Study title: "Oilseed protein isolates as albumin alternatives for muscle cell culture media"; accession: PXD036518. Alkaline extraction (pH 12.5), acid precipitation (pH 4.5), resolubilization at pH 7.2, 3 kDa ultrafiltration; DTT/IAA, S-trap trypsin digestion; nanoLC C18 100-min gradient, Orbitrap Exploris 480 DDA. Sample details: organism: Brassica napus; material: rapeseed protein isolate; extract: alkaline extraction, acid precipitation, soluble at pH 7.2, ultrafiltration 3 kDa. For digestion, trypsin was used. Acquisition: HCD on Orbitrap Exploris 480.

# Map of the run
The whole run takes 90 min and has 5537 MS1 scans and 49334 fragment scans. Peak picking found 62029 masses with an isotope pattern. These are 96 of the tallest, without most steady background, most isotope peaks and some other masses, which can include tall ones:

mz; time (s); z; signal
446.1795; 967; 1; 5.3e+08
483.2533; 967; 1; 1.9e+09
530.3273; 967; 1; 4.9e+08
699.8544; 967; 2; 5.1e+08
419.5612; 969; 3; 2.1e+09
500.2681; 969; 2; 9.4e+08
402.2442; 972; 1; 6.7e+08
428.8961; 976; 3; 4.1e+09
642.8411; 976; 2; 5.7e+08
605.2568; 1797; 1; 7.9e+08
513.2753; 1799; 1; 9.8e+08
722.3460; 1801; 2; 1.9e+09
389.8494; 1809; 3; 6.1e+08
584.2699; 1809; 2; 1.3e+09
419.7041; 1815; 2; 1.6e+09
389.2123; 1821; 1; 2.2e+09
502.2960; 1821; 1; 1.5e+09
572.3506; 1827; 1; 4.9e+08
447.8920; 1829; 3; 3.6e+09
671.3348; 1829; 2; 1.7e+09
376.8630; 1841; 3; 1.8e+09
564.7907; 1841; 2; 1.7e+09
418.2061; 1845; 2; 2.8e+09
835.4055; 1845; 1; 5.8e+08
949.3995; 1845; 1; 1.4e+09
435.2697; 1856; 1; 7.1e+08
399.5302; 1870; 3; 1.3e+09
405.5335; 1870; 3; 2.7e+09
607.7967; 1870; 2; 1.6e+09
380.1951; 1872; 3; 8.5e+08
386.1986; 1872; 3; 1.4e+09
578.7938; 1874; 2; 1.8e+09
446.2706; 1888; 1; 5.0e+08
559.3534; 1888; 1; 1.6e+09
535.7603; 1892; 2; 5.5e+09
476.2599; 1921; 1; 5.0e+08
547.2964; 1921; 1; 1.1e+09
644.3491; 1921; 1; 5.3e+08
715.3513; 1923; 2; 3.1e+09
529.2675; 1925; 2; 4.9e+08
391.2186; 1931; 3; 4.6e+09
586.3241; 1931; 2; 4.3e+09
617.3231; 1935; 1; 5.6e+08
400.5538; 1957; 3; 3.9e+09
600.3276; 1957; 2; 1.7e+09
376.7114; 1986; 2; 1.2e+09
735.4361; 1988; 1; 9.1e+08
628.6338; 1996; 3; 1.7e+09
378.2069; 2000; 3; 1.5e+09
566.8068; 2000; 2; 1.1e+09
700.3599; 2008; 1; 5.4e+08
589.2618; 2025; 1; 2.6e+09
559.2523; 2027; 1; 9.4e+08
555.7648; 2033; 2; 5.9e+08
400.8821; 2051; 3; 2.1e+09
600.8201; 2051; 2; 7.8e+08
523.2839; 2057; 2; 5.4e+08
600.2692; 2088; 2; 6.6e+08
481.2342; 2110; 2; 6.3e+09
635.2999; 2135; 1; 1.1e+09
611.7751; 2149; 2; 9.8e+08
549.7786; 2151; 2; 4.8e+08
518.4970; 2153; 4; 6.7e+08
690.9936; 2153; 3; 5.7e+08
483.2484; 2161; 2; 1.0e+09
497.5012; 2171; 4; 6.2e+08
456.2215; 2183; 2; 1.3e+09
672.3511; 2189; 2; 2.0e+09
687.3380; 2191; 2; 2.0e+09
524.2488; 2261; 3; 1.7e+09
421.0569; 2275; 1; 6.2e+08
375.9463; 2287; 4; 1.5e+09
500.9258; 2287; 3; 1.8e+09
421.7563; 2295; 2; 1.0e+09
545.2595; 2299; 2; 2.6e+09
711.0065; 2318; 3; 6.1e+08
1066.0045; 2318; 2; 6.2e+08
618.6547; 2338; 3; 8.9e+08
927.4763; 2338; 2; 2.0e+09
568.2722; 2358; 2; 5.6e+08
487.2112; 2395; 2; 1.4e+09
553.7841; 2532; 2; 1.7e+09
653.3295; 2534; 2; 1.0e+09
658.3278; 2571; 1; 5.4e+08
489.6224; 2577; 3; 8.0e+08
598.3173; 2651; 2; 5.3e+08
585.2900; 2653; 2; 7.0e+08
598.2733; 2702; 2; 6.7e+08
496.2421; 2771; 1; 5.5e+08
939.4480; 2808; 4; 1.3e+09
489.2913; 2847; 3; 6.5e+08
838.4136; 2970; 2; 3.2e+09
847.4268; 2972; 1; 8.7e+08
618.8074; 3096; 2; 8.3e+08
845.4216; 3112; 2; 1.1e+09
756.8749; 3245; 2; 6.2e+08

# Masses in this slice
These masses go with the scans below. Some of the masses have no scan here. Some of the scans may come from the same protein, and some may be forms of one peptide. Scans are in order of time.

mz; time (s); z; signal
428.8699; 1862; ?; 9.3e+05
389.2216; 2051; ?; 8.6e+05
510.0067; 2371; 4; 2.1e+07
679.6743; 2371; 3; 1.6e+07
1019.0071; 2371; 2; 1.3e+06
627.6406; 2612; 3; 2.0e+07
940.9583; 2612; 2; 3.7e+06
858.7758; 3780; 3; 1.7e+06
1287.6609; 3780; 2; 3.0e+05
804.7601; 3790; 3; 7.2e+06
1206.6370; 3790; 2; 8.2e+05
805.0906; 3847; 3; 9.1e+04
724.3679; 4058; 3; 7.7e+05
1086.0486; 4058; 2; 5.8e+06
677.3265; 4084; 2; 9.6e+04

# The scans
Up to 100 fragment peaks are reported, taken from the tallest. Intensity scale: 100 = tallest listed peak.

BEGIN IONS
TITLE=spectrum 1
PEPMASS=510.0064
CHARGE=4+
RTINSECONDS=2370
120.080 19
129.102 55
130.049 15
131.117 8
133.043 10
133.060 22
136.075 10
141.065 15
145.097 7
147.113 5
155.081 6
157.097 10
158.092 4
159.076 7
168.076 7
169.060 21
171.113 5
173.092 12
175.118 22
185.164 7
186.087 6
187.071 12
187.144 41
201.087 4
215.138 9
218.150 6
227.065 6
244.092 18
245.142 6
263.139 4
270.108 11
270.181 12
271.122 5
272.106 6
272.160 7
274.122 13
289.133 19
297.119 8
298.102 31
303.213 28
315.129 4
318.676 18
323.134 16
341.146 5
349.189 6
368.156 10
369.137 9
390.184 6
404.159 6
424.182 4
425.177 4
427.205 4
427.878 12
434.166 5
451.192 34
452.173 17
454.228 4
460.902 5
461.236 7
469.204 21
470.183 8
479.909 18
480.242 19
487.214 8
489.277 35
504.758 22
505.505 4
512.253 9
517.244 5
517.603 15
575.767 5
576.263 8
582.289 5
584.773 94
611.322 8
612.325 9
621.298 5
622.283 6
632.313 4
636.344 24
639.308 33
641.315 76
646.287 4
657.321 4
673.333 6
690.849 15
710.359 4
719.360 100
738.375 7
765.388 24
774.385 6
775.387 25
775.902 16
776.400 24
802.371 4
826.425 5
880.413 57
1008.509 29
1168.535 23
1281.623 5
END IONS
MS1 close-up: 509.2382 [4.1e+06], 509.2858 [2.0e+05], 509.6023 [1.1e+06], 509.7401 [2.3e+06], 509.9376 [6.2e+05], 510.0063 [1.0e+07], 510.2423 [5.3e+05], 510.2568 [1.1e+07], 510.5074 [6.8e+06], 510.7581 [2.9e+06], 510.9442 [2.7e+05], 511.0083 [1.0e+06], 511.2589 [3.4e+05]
Annotation: imm. F at 120.08 | int. GV-CO at 129.10 | imm. C(cam) at 133.04 | int. AT-CO at 145.10 | int. AT-H2O at 155.08 | int. GV at 157.10 | a2 at 158.09 | int. GE-CO at 159.08 | b2-H2O at 168.08 | b2-NH3 at 169.06 | int. LG at 171.11 | int. AT at 173.09 | y1 at 175.12 | b2 at 186.09 | int. GE at 187.07 | int. TL-CO at 187.14 | int. EA at 201.09 | int. TL at 215.14 | y4^2+ at 245.14 | int. LGV at 270.18 | int. TLG at 272.16 | int. IC[+57.0215] at 274.12 | int. C[+57.0215]K at 289.13 | b3-H2O at 297.12 | b3-NH3 at 298.10 | y2 at 303.21 | b3 at 315.13 | y5^2+ at 318.68 | b4-H2O at 368.16 | b4-NH3 at 369.14 | y9^3+ at 390.18 | int. C[+57.0215]KD at 404.16 | y10^3+ at 427.88 | y11^3+ at 460.90 | y11^3+ M+1 at 461.24 | b5-H2O at 469.20 | b5-NH3 at 470.18 | y12^3+ at 479.91 | y12^3+ M+1 at 480.24 | b5 at 487.21 | y4 at 489.28 | y8^2+ at 504.76 | precursor-H2O^4+ at 505.51 | int. IC[+57.0215]KD at 517.24 | y13^3+ at 517.60 | y9-H2O^2+ at 575.77 | y9-NH3^2+ at 576.26 | b6-H2O at 582.29 | y9^2+ at 584.77 | y10-H2O^2+ at 632.31 | y5 at 636.34 | b7-H2O at 639.31 | y10^2+ at 641.32 | b7 at 657.32 | y11^2+ at 690.85 | y12-H2O^2+ at 710.36 | y12^2+ at 719.36 | b8-H2O at 738.38 | y6 at 765.39 | y13^2+ at 775.90 | y13^2+ M+1 at 776.40 | y14^2+ at 826.43 | y7 at 880.41 | y8 at 1008.51 | y9 at 1168.54 | y10 at 1281.62
Best hit: QGEATLGVIC[+57.0215]KDEFGEKR
Reliability: almost certain

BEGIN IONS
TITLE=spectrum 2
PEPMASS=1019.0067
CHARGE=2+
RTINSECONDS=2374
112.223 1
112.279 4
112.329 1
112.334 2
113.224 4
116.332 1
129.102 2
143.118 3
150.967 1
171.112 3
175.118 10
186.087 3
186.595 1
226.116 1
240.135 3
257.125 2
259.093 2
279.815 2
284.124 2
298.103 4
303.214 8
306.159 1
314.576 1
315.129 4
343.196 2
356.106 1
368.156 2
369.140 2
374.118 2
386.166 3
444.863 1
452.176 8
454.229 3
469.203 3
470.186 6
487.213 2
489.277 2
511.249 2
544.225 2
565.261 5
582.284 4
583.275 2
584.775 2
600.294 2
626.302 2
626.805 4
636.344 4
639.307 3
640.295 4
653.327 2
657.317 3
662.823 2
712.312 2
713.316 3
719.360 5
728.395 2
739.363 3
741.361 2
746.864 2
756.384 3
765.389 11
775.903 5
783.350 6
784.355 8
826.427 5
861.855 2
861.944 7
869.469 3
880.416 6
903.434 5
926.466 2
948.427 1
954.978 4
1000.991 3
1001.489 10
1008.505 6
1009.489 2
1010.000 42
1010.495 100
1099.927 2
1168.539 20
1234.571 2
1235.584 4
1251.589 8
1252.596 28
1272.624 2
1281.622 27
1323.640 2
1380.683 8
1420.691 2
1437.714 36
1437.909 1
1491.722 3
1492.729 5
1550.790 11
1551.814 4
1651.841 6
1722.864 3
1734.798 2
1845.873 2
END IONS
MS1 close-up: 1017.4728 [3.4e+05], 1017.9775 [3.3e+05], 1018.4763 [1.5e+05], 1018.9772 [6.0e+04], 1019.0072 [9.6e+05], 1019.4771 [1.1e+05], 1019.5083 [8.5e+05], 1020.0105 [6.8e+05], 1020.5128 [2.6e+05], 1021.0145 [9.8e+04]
The same neutral mass as scan 1, in a different charge state and at about the same time. Recurring here: scan 1's y7, y8, y9, y9^2+, y10, y12^2+, y13^2+ and y14^2+.
Annotation: int. LG-CO at 143.12 | int. LG at 171.11 | y1 at 175.12 | b2 at 186.09 | b3-NH3 at 298.10 | y2 at 303.21 | b3 at 315.13 | int. ATLG at 343.20 | b4-H2O at 368.16 | b4-NH3 at 369.14 | b4 at 386.17 | b5-H2O at 469.20 | b5-NH3 at 470.19 | b5 at 487.21 | y4 at 489.28 | b6-H2O at 582.28 | b6-NH3 at 583.28 | y9^2+ at 584.78 | b6 at 600.29 | y5 at 636.34 | b7-H2O at 639.31 | b7-NH3 at 640.30 | b7 at 657.32 | y12^2+ at 719.36 | a8 at 728.40 | b8-NH3 at 739.36 | b8 at 756.38 | y6 at 765.39 | y13^2+ at 775.90 | y14^2+ at 826.43 | y15^2+ at 861.94 | b9 at 869.47 | y7 at 880.42 | y16^2+ at 926.47 | y17^2+ at 954.98 | y8 at 1008.51 | precursor-H2O^2+ at 1010.00 | precursor-NH3^2+ at 1010.50 | y9 at 1168.54 | b12 at 1272.62 | y10 at 1281.62 | y11 at 1380.68 | y12-NH3 at 1420.69 | y12 at 1437.71 | y13 at 1550.79 | y14 at 1651.84 | y15 at 1722.86 | b16 at 1734.80 | b17-NH3 at 1845.87
Best hit: QGEATLGVIC[+57.0215]KDEFGEKR
Reliability: almost certain

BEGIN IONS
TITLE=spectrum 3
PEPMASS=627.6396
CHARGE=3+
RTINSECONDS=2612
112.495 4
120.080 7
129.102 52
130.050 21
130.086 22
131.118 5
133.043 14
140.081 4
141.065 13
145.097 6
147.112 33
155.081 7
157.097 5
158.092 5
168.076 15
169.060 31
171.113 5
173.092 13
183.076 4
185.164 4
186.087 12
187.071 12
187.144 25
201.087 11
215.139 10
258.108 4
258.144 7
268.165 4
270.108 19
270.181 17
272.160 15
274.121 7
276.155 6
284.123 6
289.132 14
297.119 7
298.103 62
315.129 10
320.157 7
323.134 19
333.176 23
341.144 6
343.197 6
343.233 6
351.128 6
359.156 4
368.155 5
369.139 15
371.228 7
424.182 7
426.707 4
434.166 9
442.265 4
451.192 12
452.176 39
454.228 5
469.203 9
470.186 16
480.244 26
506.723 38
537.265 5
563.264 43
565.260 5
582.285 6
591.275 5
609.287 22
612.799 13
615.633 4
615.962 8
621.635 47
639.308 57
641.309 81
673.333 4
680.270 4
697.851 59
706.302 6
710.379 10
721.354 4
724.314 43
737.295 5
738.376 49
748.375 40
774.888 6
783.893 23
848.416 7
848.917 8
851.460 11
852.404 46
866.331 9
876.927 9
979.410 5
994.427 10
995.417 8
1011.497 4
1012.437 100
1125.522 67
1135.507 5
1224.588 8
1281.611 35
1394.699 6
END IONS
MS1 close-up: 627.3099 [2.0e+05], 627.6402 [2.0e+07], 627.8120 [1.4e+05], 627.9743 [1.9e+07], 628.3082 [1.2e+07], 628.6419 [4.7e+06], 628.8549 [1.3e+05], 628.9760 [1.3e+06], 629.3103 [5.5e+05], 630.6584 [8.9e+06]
Relative to scan 1, the neutral mass is about 156.10 Da lighter. Shared peaks include that scan's b2 and b3. Moved by the same mass: that scan's y2 to 147.11 (y1 here), y4 to 333.18 (y3 here), y5 to 480.24 (y4 here), y6 to 609.29 (y5 here), y7 to 724.31 (y6 here).
Annotation: imm. F at 120.08 | y1-H2O at 129.10 | y1-NH3 at 130.09 | imm. C(cam) at 133.04 | int. AT-CO at 145.10 | y1 at 147.11 | int. AT-H2O at 155.08 | int. GV at 157.10 | a2 at 158.09 | b2-H2O at 168.08 | b2-NH3 at 169.06 | int. LG at 171.11 | int. AT at 173.09 | int. EA-H2O at 183.08 | b2 at 186.09 | int. GE at 187.07 | int. TL-CO at 187.14 | int. EA at 201.09 | int. TL at 215.14 | int. GEA at 258.11 | y2-H2O at 258.14 | int. LGV at 270.18 | int. TLG at 272.16 | int. IC[+57.0215] at 274.12 | y2 at 276.16 | int. C[+57.0215]K at 289.13 | b3-H2O at 297.12 | b3-NH3 at 298.10 | b3 at 315.13 | y3 at 333.18 | int. ATLG at 343.20 | int. GEAT at 359.16 | b4-H2O at 368.16 | b4-NH3 at 369.14 | int. TLGV at 371.23 | y7^2+ at 426.71 | b5-H2O at 469.20 | b5-NH3 at 470.19 | y4 at 480.24 | y8^2+ at 506.72 | y9^2+ at 563.26 | b6-H2O at 582.29 | y5-H2O at 591.28 | y5 at 609.29 | y10^2+ at 612.80 | precursor-H2O^3+ at 621.64 | b7-H2O at 639.31 | y11^2+ at 641.31 | y12^2+ at 697.85 | y6-H2O at 706.30 | y6 at 724.31 | b8-H2O at 738.38 | y13^2+ at 748.38 | y14-H2O^2+ at 774.89 | y14^2+ at 783.89 | y15^2+ at 848.42 | y15^2+ M+1 at 848.92 | b9-H2O at 851.46 | y7 at 852.40 | y16^2+ at 876.93 | y8-H2O at 994.43 | y8-NH3 at 995.42 | b10-H2O at 1011.50 | y8 at 1012.44 | y9 at 1125.52 | y10 at 1224.59 | y11 at 1281.61 | y12 at 1394.70
Best hit: QGEATLGVIC[+57.0215]KDEFGEK
Reliability: almost certain

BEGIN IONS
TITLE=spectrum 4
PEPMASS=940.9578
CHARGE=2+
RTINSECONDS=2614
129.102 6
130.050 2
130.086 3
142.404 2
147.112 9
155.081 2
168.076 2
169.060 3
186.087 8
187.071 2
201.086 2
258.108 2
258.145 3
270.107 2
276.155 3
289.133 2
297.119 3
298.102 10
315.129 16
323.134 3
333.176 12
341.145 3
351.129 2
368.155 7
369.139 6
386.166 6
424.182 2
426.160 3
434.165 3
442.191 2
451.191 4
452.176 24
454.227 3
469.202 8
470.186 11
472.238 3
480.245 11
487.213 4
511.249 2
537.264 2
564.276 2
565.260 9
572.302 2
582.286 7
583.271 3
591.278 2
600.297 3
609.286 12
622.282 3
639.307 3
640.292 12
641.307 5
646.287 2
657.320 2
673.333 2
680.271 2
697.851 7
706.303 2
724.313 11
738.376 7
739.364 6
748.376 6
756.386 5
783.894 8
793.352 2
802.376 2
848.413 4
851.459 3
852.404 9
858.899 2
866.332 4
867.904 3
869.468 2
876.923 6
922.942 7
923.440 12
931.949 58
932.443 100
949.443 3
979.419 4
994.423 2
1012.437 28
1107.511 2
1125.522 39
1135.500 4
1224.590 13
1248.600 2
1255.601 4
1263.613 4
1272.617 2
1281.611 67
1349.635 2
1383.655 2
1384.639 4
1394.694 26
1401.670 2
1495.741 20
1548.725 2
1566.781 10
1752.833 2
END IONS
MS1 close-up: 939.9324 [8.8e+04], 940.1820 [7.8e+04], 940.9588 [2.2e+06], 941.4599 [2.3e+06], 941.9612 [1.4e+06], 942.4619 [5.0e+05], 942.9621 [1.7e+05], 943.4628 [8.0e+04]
The same neutral mass as scan 3, in a different charge state and at about the same time. The peaks in common include scan 3's y11, y11^2+, y12, y12^2+, y13^2+, y14^2+, y15^2+ and y16^2+.
Annotation: y1-H2O at 129.10 | y1-NH3 at 130.09 | y1 at 147.11 | b2-H2O at 168.08 | b2-NH3 at 169.06 | b2 at 186.09 | int. GE at 187.07 | int. EA at 201.09 | int. GEA at 258.11 | y2-H2O at 258.15 | y2 at 276.16 | int. C[+57.0215]K at 289.13 | b3-H2O at 297.12 | b3-NH3 at 298.10 | b3 at 315.13 | y3 at 333.18 | b4-H2O at 368.16 | b4-NH3 at 369.14 | b4 at 386.17 | b5-H2O at 469.20 | b5-NH3 at 470.19 | y4 at 480.25 | b5 at 487.21 | a6 at 572.30 | b6-H2O at 582.29 | b6-NH3 at 583.27 | y5-H2O at 591.28 | b6 at 600.30 | y5 at 609.29 | b7-H2O at 639.31 | b7-NH3 at 640.29 | y11^2+ at 641.31 | b7 at 657.32 | y12^2+ at 697.85 | y6-H2O at 706.30 | y6 at 724.31 | b8-H2O at 738.38 | b8-NH3 at 739.36 | y13^2+ at 748.38 | b8 at 756.39 | y14^2+ at 783.89 | y15^2+ at 848.41 | b9-H2O at 851.46 | y7 at 852.40 | b16-H2O^2+ at 858.90 | b16^2+ at 867.90 | b9 at 869.47 | y16^2+ at 876.92 | precursor-H2O^2+ at 931.95 | precursor-NH3^2+ at 932.44 | y8-H2O at 994.42 | y8 at 1012.44 | y9-H2O at 1107.51 | y9 at 1125.52 | y10 at 1224.59 | b12-NH3 at 1255.60 | b12 at 1272.62 | y11 at 1281.61 | b13-H2O at 1383.66 | b13-NH3 at 1384.64 | y12 at 1394.69 | b13 at 1401.67 | y13 at 1495.74 | b14 at 1548.73 | y14 at 1566.78 | y16 at 1752.83
Best hit: QGEATLGVIC[+57.0215]KDEFGEK
Reliability: almost certain

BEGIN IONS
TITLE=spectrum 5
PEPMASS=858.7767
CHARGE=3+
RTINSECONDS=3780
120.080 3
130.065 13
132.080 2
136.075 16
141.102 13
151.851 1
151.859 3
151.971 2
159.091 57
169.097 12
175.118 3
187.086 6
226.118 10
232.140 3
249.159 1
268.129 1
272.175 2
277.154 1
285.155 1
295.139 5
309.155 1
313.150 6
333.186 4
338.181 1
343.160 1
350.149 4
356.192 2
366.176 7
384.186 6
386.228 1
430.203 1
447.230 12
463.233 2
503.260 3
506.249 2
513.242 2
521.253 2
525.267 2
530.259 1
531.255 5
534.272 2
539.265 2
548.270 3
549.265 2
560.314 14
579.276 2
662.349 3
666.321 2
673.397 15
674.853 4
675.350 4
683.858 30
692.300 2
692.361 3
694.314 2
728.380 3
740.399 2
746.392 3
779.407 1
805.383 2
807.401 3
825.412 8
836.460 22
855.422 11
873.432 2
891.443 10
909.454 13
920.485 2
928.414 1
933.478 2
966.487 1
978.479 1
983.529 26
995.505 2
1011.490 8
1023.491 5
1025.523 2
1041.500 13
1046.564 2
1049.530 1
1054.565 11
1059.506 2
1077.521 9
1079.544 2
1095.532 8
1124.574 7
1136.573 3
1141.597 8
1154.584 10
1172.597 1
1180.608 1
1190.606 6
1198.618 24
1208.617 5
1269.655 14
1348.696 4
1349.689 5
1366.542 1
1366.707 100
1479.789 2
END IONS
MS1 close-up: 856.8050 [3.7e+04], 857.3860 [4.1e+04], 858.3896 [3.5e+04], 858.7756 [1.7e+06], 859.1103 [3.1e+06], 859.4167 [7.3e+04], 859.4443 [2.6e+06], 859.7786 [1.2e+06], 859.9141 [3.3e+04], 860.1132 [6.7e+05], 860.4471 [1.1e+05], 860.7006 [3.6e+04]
Annotation: imm. F at 120.08 | imm. Y at 136.08 | int. PA-CO at 141.10 | imm. W at 159.09 | int. PA at 169.10 | y1 at 175.12 | int. PAG at 226.12 | y2 at 232.14 | int. IY-CO at 249.16 | int. IY at 277.15 | int. PAGS at 313.15 | y3 at 333.19 | int. GGDI at 343.16 | int. YW at 350.15 | int. PAGSA at 384.19 | b2-H2O at 386.23 | y4-NH3 at 430.20 | y4 at 447.23 | int. IYW at 463.23 | int. PAGSAF at 531.26 | b8-H2O^2+ at 539.27 | b8^2+ at 548.27 | y5 at 560.31 | y6 at 673.40 | y13-H2O^2+ at 674.85 | y13-NH3^2+ at 675.35 | y13^2+ at 683.86 | b6-H2O at 728.38 | y14^2+ at 740.40 | b6 at 746.39 | y7 at 836.46 | b7-H2O at 891.44 | b7 at 909.45 | y8 at 983.53 | y9 at 1054.57 | b8-H2O at 1077.52 | b8 at 1095.53 | y10-NH3 at 1124.57 | y10 at 1141.60 | y11-H2O at 1180.61 | b9-H2O at 1190.61 | y11 at 1198.62 | b9 at 1208.62 | y12 at 1269.66 | y13-H2O at 1348.70 | y13-NH3 at 1349.69 | y13 at 1366.71 | y14 at 1479.79
Best hit: LK[+162.0528]GGDIYWIPAGSAFYLLNTGR
Reliability: highly likely

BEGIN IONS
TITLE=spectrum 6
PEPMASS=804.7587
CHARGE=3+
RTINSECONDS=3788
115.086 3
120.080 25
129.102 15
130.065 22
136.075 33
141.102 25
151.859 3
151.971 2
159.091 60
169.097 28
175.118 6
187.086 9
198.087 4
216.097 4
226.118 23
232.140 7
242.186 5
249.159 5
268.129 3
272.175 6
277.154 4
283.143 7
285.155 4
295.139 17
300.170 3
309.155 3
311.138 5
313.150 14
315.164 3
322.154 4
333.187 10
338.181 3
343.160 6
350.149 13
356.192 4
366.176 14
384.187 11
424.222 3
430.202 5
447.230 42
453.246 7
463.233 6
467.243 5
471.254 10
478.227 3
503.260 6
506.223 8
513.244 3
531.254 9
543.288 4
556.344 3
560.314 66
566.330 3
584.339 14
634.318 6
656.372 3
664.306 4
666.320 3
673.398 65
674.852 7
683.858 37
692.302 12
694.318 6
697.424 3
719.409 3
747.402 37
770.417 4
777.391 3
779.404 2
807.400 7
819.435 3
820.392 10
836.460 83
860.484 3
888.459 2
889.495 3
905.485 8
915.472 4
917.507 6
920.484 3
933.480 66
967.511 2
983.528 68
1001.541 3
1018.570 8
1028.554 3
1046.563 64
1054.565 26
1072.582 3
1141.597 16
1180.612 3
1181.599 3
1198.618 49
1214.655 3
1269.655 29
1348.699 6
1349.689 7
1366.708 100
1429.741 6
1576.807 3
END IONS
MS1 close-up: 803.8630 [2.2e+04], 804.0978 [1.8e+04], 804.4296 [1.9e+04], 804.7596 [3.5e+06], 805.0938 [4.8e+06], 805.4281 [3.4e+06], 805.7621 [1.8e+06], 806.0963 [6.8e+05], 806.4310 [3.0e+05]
Against scan 5, the neutral mass is about 162.05 Da lighter. Shared peaks include that scan's y7, y8, y9, y10, y11, y12, y13 and y13^2+. Moved by the same mass, divided by the ion's charge: that scan's b6 to 584.34, b7 to 747.40, b8 to 933.48, b8^2+ to 467.24, b9 to 1046.56.
Annotation: imm. F at 120.08 | imm. Y at 136.08 | b3-H2O^2+ at 141.10 | imm. W at 159.09 | int. PA at 169.10 | y1 at 175.12 | int. NT-H2O at 198.09 | int. NT at 216.10 | int. PAG at 226.12 | y2 at 232.14 | b2 at 242.19 | int. IY-CO at 249.16 | int. WI-CO at 272.18 | int. IY at 277.15 | int. FY-CO at 283.14 | int. WI at 300.17 | int. FY at 311.14 | int. PAGS at 313.15 | int. YW-CO at 322.15 | y3 at 333.19 | int. GGDI at 343.16 | int. YW at 350.15 | int. PAGSA at 384.19 | int. FYL at 424.22 | y4-NH3 at 430.20 | y4 at 447.23 | b5-H2O at 453.25 | int. IYW at 463.23 | b8^2+ at 467.24 | b5 at 471.25 | int. PAGSAF at 531.25 | y5-NH3 at 543.29 | a6 at 556.34 | y5 at 560.31 | b6-H2O at 566.33 | b6 at 584.34 | y6-NH3 at 656.37 | y6 at 673.40 | y13-H2O^2+ at 674.85 | y13^2+ at 683.86 | a7 at 719.41 | b7 at 747.40 | y7-NH3 at 819.44 | y7 at 836.46 | a8 at 905.49 | b8-H2O at 915.47 | b8 at 933.48 | y8 at 983.53 | a9 at 1018.57 | b9-H2O at 1028.55 | b9 at 1046.56 | y9 at 1054.57 | y10 at 1141.60 | y11-H2O at 1180.61 | y11-NH3 at 1181.60 | y11 at 1198.62 | b11 at 1214.66 | y12 at 1269.66 | y13-H2O at 1348.70 | y13-NH3 at 1349.69 | y13 at 1366.71 | b14 at 1429.74 | b15 at 1576.81
Best hit: LKGGDIYWIPAGSAFYLLNTGR
Reliability: almost certain

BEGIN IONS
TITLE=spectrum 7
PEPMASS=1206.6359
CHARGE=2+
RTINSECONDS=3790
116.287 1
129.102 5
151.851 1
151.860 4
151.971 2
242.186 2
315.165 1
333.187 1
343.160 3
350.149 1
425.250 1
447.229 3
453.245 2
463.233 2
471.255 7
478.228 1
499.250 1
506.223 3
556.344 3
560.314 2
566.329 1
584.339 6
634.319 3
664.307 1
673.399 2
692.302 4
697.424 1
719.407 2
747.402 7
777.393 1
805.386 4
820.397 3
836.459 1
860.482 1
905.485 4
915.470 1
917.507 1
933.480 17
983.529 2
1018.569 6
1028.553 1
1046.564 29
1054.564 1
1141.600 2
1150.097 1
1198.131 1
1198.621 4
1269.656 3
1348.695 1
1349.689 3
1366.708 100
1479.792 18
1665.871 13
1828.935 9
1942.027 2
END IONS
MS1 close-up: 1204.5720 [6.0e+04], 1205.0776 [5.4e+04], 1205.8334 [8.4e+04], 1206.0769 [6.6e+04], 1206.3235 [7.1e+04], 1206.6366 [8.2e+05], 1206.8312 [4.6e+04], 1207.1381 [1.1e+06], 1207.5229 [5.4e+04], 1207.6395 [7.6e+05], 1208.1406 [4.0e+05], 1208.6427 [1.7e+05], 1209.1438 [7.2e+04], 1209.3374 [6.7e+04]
Same neutral mass as scan 6, in a different charge state and at about the same time. Recurring here: that scan's y6, y7, y8, y9, y10, y11, y12 and y13.
Annotation: b2 at 242.19 | y3 at 333.19 | int. GGDI at 343.16 | int. YW at 350.15 | y4 at 447.23 | b5-H2O at 453.25 | int. IYW at 463.23 | b5 at 471.26 | a6 at 556.34 | y5 at 560.31 | b6-H2O at 566.33 | b6 at 584.34 | y6 at 673.40 | a7 at 719.41 | b7 at 747.40 | y7 at 836.46 | a8 at 905.49 | b8-H2O at 915.47 | b8 at 933.48 | y8 at 983.53 | a9 at 1018.57 | b9-H2O at 1028.55 | b9 at 1046.56 | y9 at 1054.56 | y10 at 1141.60 | y21^2+ at 1150.10 | precursor-NH3^2+ at 1198.13 | y11 at 1198.62 | y12 at 1269.66 | y13-H2O at 1348.70 | y13-NH3 at 1349.69 | y13 at 1366.71 | y14 at 1479.79 | y15 at 1665.87 | y16 at 1828.94 | y17 at 1942.03
Best hit: LKGGDIYWIPAGSAFYLLNTGR
Reliability: almost certain

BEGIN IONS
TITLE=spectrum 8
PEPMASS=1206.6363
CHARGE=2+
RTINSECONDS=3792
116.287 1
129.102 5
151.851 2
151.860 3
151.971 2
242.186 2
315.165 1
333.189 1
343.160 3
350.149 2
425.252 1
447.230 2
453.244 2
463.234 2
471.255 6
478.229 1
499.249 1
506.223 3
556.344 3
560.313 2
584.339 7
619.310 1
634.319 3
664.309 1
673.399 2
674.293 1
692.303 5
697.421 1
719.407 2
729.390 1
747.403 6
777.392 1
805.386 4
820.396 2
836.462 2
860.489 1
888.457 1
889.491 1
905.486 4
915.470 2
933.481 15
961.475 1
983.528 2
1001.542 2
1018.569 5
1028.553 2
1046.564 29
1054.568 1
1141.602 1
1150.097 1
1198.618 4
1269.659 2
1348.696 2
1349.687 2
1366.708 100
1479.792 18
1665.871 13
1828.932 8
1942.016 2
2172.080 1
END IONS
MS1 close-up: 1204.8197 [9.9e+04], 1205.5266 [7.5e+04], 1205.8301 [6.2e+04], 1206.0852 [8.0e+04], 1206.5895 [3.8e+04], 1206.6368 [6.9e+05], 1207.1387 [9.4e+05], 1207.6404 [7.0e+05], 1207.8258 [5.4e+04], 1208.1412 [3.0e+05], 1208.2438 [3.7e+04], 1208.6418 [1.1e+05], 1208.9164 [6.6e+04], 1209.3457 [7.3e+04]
The same precursor as scan 7 and at about the same time. The peaks in common include scan 7's y11, y12, y13, y14, y15, y16, y17 and y21^2+.
Annotation: b2 at 242.19 | y3 at 333.19 | int. GGDI at 343.16 | int. YW at 350.15 | y4 at 447.23 | b5-H2O at 453.24 | int. IYW at 463.23 | b5 at 471.26 | a6 at 556.34 | y5 at 560.31 | b6 at 584.34 | y6 at 673.40 | a7 at 719.41 | b7-H2O at 729.39 | b7 at 747.40 | y7 at 836.46 | a8 at 905.49 | b8-H2O at 915.47 | b8 at 933.48 | y8 at 983.53 | a9 at 1018.57 | b9-H2O at 1028.55 | b9 at 1046.56 | y9 at 1054.57 | y10 at 1141.60 | y21^2+ at 1150.10 | y11 at 1198.62 | y12 at 1269.66 | y13-H2O at 1348.70 | y13-NH3 at 1349.69 | y13 at 1366.71 | y14 at 1479.79 | y15 at 1665.87 | y16 at 1828.93 | y17 at 1942.02
Best hit: LKGGDIYWIPAGSAFYLLNTGR
Reliability: almost certain

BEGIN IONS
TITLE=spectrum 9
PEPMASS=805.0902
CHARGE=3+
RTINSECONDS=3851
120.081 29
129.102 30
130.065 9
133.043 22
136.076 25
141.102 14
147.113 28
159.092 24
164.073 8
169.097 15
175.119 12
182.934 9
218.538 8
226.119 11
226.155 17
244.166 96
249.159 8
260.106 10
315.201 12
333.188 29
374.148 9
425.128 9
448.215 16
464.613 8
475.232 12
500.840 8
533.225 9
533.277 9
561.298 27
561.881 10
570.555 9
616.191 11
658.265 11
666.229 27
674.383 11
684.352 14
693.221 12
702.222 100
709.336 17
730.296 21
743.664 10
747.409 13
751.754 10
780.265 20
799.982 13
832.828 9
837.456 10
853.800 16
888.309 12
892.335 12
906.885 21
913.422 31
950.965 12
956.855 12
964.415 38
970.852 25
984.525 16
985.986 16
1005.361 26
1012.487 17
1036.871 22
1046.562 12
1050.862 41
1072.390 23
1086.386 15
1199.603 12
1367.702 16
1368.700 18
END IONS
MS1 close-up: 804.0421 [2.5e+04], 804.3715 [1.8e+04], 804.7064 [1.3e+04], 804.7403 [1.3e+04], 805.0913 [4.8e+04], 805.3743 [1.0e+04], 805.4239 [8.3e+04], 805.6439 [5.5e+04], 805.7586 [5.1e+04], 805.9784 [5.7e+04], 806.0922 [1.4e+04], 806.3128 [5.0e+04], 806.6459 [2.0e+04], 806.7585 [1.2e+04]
Compared with scan 8, this peptide measures about 0.99 Da heavier. The peaks in common include scan 8's b7, b9 and y3. Shifted by that mass: scan 8's y4 to 448.22, y5 to 561.30, y6 to 674.38, y7 to 837.46, y8 to 984.53.
Annotation: imm. F at 120.08 | imm. Y at 136.08 | b3-H2O^2+ at 141.10 | imm. W at 159.09 | y1 at 175.12 | int. PAG at 226.12 | y3 at 333.19 | y4 at 448.22 | y5 at 561.30 | y6 at 674.38 | y13^2+ at 684.35 | b7 at 747.41 | y7 at 837.46 | y8 at 984.53 | b9 at 1046.56 | y11 at 1199.60 | y13 at 1367.70 | y13 M+1 at 1368.70
Best hit: LKGGDIYWIPAGSAFYLLN[+0.9840]TGR
Reliability: highly likely

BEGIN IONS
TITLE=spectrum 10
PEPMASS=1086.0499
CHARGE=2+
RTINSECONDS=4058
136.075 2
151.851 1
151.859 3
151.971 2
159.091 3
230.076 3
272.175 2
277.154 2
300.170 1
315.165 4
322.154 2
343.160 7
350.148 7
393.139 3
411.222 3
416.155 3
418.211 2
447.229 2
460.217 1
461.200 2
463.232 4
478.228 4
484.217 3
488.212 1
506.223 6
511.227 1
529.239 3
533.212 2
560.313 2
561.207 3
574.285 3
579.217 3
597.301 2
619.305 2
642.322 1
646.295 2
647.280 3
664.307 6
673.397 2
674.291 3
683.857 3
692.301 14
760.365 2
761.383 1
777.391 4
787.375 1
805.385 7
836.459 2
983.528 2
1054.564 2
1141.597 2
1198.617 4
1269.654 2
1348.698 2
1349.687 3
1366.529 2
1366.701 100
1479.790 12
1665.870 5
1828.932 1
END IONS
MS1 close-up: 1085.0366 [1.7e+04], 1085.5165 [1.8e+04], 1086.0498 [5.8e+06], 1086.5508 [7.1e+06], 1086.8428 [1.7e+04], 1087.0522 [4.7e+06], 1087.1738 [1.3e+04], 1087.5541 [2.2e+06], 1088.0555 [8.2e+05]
Against scan 6, this peptide measures about 241.17 Da lighter. Recurring here: that scan's y7, y8, y9, y10, y11, y12, y13 and y13^2+. Moved by the same mass: scan 6's b6 to 343.16 (b4 here), b7 to 506.22 (b5 here), b8 to 692.30 (b6 here), b9 to 805.39 (b7 here).
Annotation: imm. Y at 136.08 | imm. W at 159.09 | b3 at 230.08 | int. WI-CO at 272.18 | int. IY at 277.15 | int. WI at 300.17 | a4 at 315.17 | int. YW-CO at 322.15 | b4 at 343.16 | int. YW at 350.15 | y4 at 447.23 | int. IYW at 463.23 | a5 at 478.23 | b5-H2O at 488.21 | b5 at 506.22 | y5 at 560.31 | a6 at 664.31 | y6 at 673.40 | b6-H2O at 674.29 | y13^2+ at 683.86 | b6 at 692.30 | a7 at 777.39 | b7-H2O at 787.38 | b7 at 805.39 | y7 at 836.46 | y8 at 983.53 | y9 at 1054.56 | y10 at 1141.60 | y11 at 1198.62 | y12 at 1269.65 | y13-H2O at 1348.70 | y13-NH3 at 1349.69 | y13 at 1366.70 | y14 at 1479.79 | y15 at 1665.87 | y16 at 1828.93
Best hit: GGDIYWIPAGSAFYLLNTGR
Reliability: almost certain

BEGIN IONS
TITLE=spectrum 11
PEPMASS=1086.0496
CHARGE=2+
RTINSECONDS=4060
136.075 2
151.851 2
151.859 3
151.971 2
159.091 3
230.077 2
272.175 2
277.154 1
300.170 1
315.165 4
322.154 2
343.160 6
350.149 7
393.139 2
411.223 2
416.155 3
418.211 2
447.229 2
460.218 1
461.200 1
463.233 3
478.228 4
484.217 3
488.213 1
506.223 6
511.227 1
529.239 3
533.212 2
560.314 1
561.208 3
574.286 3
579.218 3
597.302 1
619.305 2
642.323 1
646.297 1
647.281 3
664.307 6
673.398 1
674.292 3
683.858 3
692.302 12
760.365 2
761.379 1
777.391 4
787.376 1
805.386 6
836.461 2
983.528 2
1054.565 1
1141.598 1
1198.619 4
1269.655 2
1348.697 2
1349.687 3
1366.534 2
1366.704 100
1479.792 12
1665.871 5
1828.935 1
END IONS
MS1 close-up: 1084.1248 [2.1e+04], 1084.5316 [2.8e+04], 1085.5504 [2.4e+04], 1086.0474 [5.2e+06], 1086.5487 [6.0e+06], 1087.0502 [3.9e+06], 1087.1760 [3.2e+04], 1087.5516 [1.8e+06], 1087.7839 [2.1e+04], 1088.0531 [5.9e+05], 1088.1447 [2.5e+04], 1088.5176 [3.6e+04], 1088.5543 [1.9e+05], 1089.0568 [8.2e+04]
The same precursor as scan 10 and at about the same time. The peaks in common include scan 10's y10, y11, y12, y13, y13^2+, y14, y15 and y16.
Annotation: imm. Y at 136.08 | imm. W at 159.09 | b3 at 230.08 | int. WI-CO at 272.18 | int. IY at 277.15 | int. WI at 300.17 | a4 at 315.17 | int. YW-CO at 322.15 | b4 at 343.16 | int. YW at 350.15 | y4 at 447.23 | int. IYW at 463.23 | a5 at 478.23 | b5-H2O at 488.21 | b5 at 506.22 | y5 at 560.31 | a6 at 664.31 | y6 at 673.40 | b6-H2O at 674.29 | y13^2+ at 683.86 | b6 at 692.30 | a7 at 777.39 | b7-H2O at 787.38 | b7 at 805.39 | y7 at 836.46 | y8 at 983.53 | y9 at 1054.57 | y10 at 1141.60 | y11 at 1198.62 | y12 at 1269.66 | y13-H2O at 1348.70 | y13-NH3 at 1349.69 | y13 at 1366.70 | y14 at 1479.79 | y15 at 1665.87 | y16 at 1828.94
Best hit: GGDIYWIPAGSAFYLLNTGR
Reliability: almost certain

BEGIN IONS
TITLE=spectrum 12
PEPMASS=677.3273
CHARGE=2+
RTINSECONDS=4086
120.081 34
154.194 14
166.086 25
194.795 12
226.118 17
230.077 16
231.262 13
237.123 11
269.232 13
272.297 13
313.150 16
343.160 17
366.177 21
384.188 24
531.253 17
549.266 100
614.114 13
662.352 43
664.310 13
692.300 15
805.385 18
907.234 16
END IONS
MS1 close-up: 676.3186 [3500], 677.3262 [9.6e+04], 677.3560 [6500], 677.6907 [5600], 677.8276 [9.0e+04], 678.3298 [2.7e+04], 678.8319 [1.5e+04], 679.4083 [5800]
Compared with scan 11, this peptide measures about 817.44 Da lighter. Shared peaks include scan 11's b3, b4, b6 and b7. Moved by the same mass: that scan's y8 to 166.09 (y1 here), y9 to 237.12 (y2 here), y13 to 549.27 (y6 here), y14 to 662.35 (y7 here).
Annotation: imm. F at 120.08 | y1 at 166.09 | int. PAG at 226.12 | b3 at 230.08 | y2 at 237.12 | int. PAGS at 313.15 | b4 at 343.16 | int. PAGSA at 384.19 | y6-H2O at 531.25 | y6 at 549.27 | y7 at 662.35 | a6 at 664.31 | b6 at 692.30 | b7 at 805.39
Best hit: GGDIYWIPAGSAF
Reliability: almost certain

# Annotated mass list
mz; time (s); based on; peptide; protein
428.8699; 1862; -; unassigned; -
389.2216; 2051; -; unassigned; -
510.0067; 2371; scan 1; QGEATLGVIC[+57.0215]KDEFGEKR; BnaC04g15710D protein (A0A078FTS7)
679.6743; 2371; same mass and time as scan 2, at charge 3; QGEATLGVIC[+57.0215]KDEFGEKR; BnaC04g15710D protein (A0A078FTS7)
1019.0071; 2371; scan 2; QGEATLGVIC[+57.0215]KDEFGEKR; BnaC04g15710D protein (A0A078FTS7)
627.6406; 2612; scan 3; QGEATLGVIC[+57.0215]KDEFGEK; BnaC04g15710D protein (A0A078FTS7)
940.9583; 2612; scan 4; QGEATLGVIC[+57.0215]KDEFGEK; BnaC04g15710D protein (A0A078FTS7)
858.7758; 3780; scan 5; LK[+162.0528]GGDIYWIPAGSAFYLLNTGR; BnaC04g15710D protein (A0A078FTS7)
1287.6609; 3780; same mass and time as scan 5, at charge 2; LK[+162.0528]GGDIYWIPAGSAFYLLNTGR; BnaC04g15710D protein (A0A078FTS7)
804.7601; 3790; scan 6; LKGGDIYWIPAGSAFYLLNTGR; BnaC04g15710D protein (A0A078FTS7)
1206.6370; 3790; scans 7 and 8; LKGGDIYWIPAGSAFYLLNTGR; BnaC04g15710D protein (A0A078FTS7)
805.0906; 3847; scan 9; LKGGDIYWIPAGSAFYLLN[+0.9840]TGR; BnaC04g15710D protein (A0A078FTS7)
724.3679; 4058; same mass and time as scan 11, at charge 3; GGDIYWIPAGSAFYLLNTGR; BnaC04g15710D protein (A0A078FTS7)
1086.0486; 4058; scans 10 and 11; GGDIYWIPAGSAFYLLNTGR; BnaC04g15710D protein (A0A078FTS7)
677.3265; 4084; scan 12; GGDIYWIPAGSAF; BnaC04g15710D protein (A0A078FTS7)

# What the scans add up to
- Scans 1, 2, 3, 4, 5, 6, 7, 8, 9, 10, 11 and 12: 5 peptides of BnaC04g15710D protein (BnaC04g15710D, A0A078FTS7). These scans cover residues 109-148 of its 472 residues.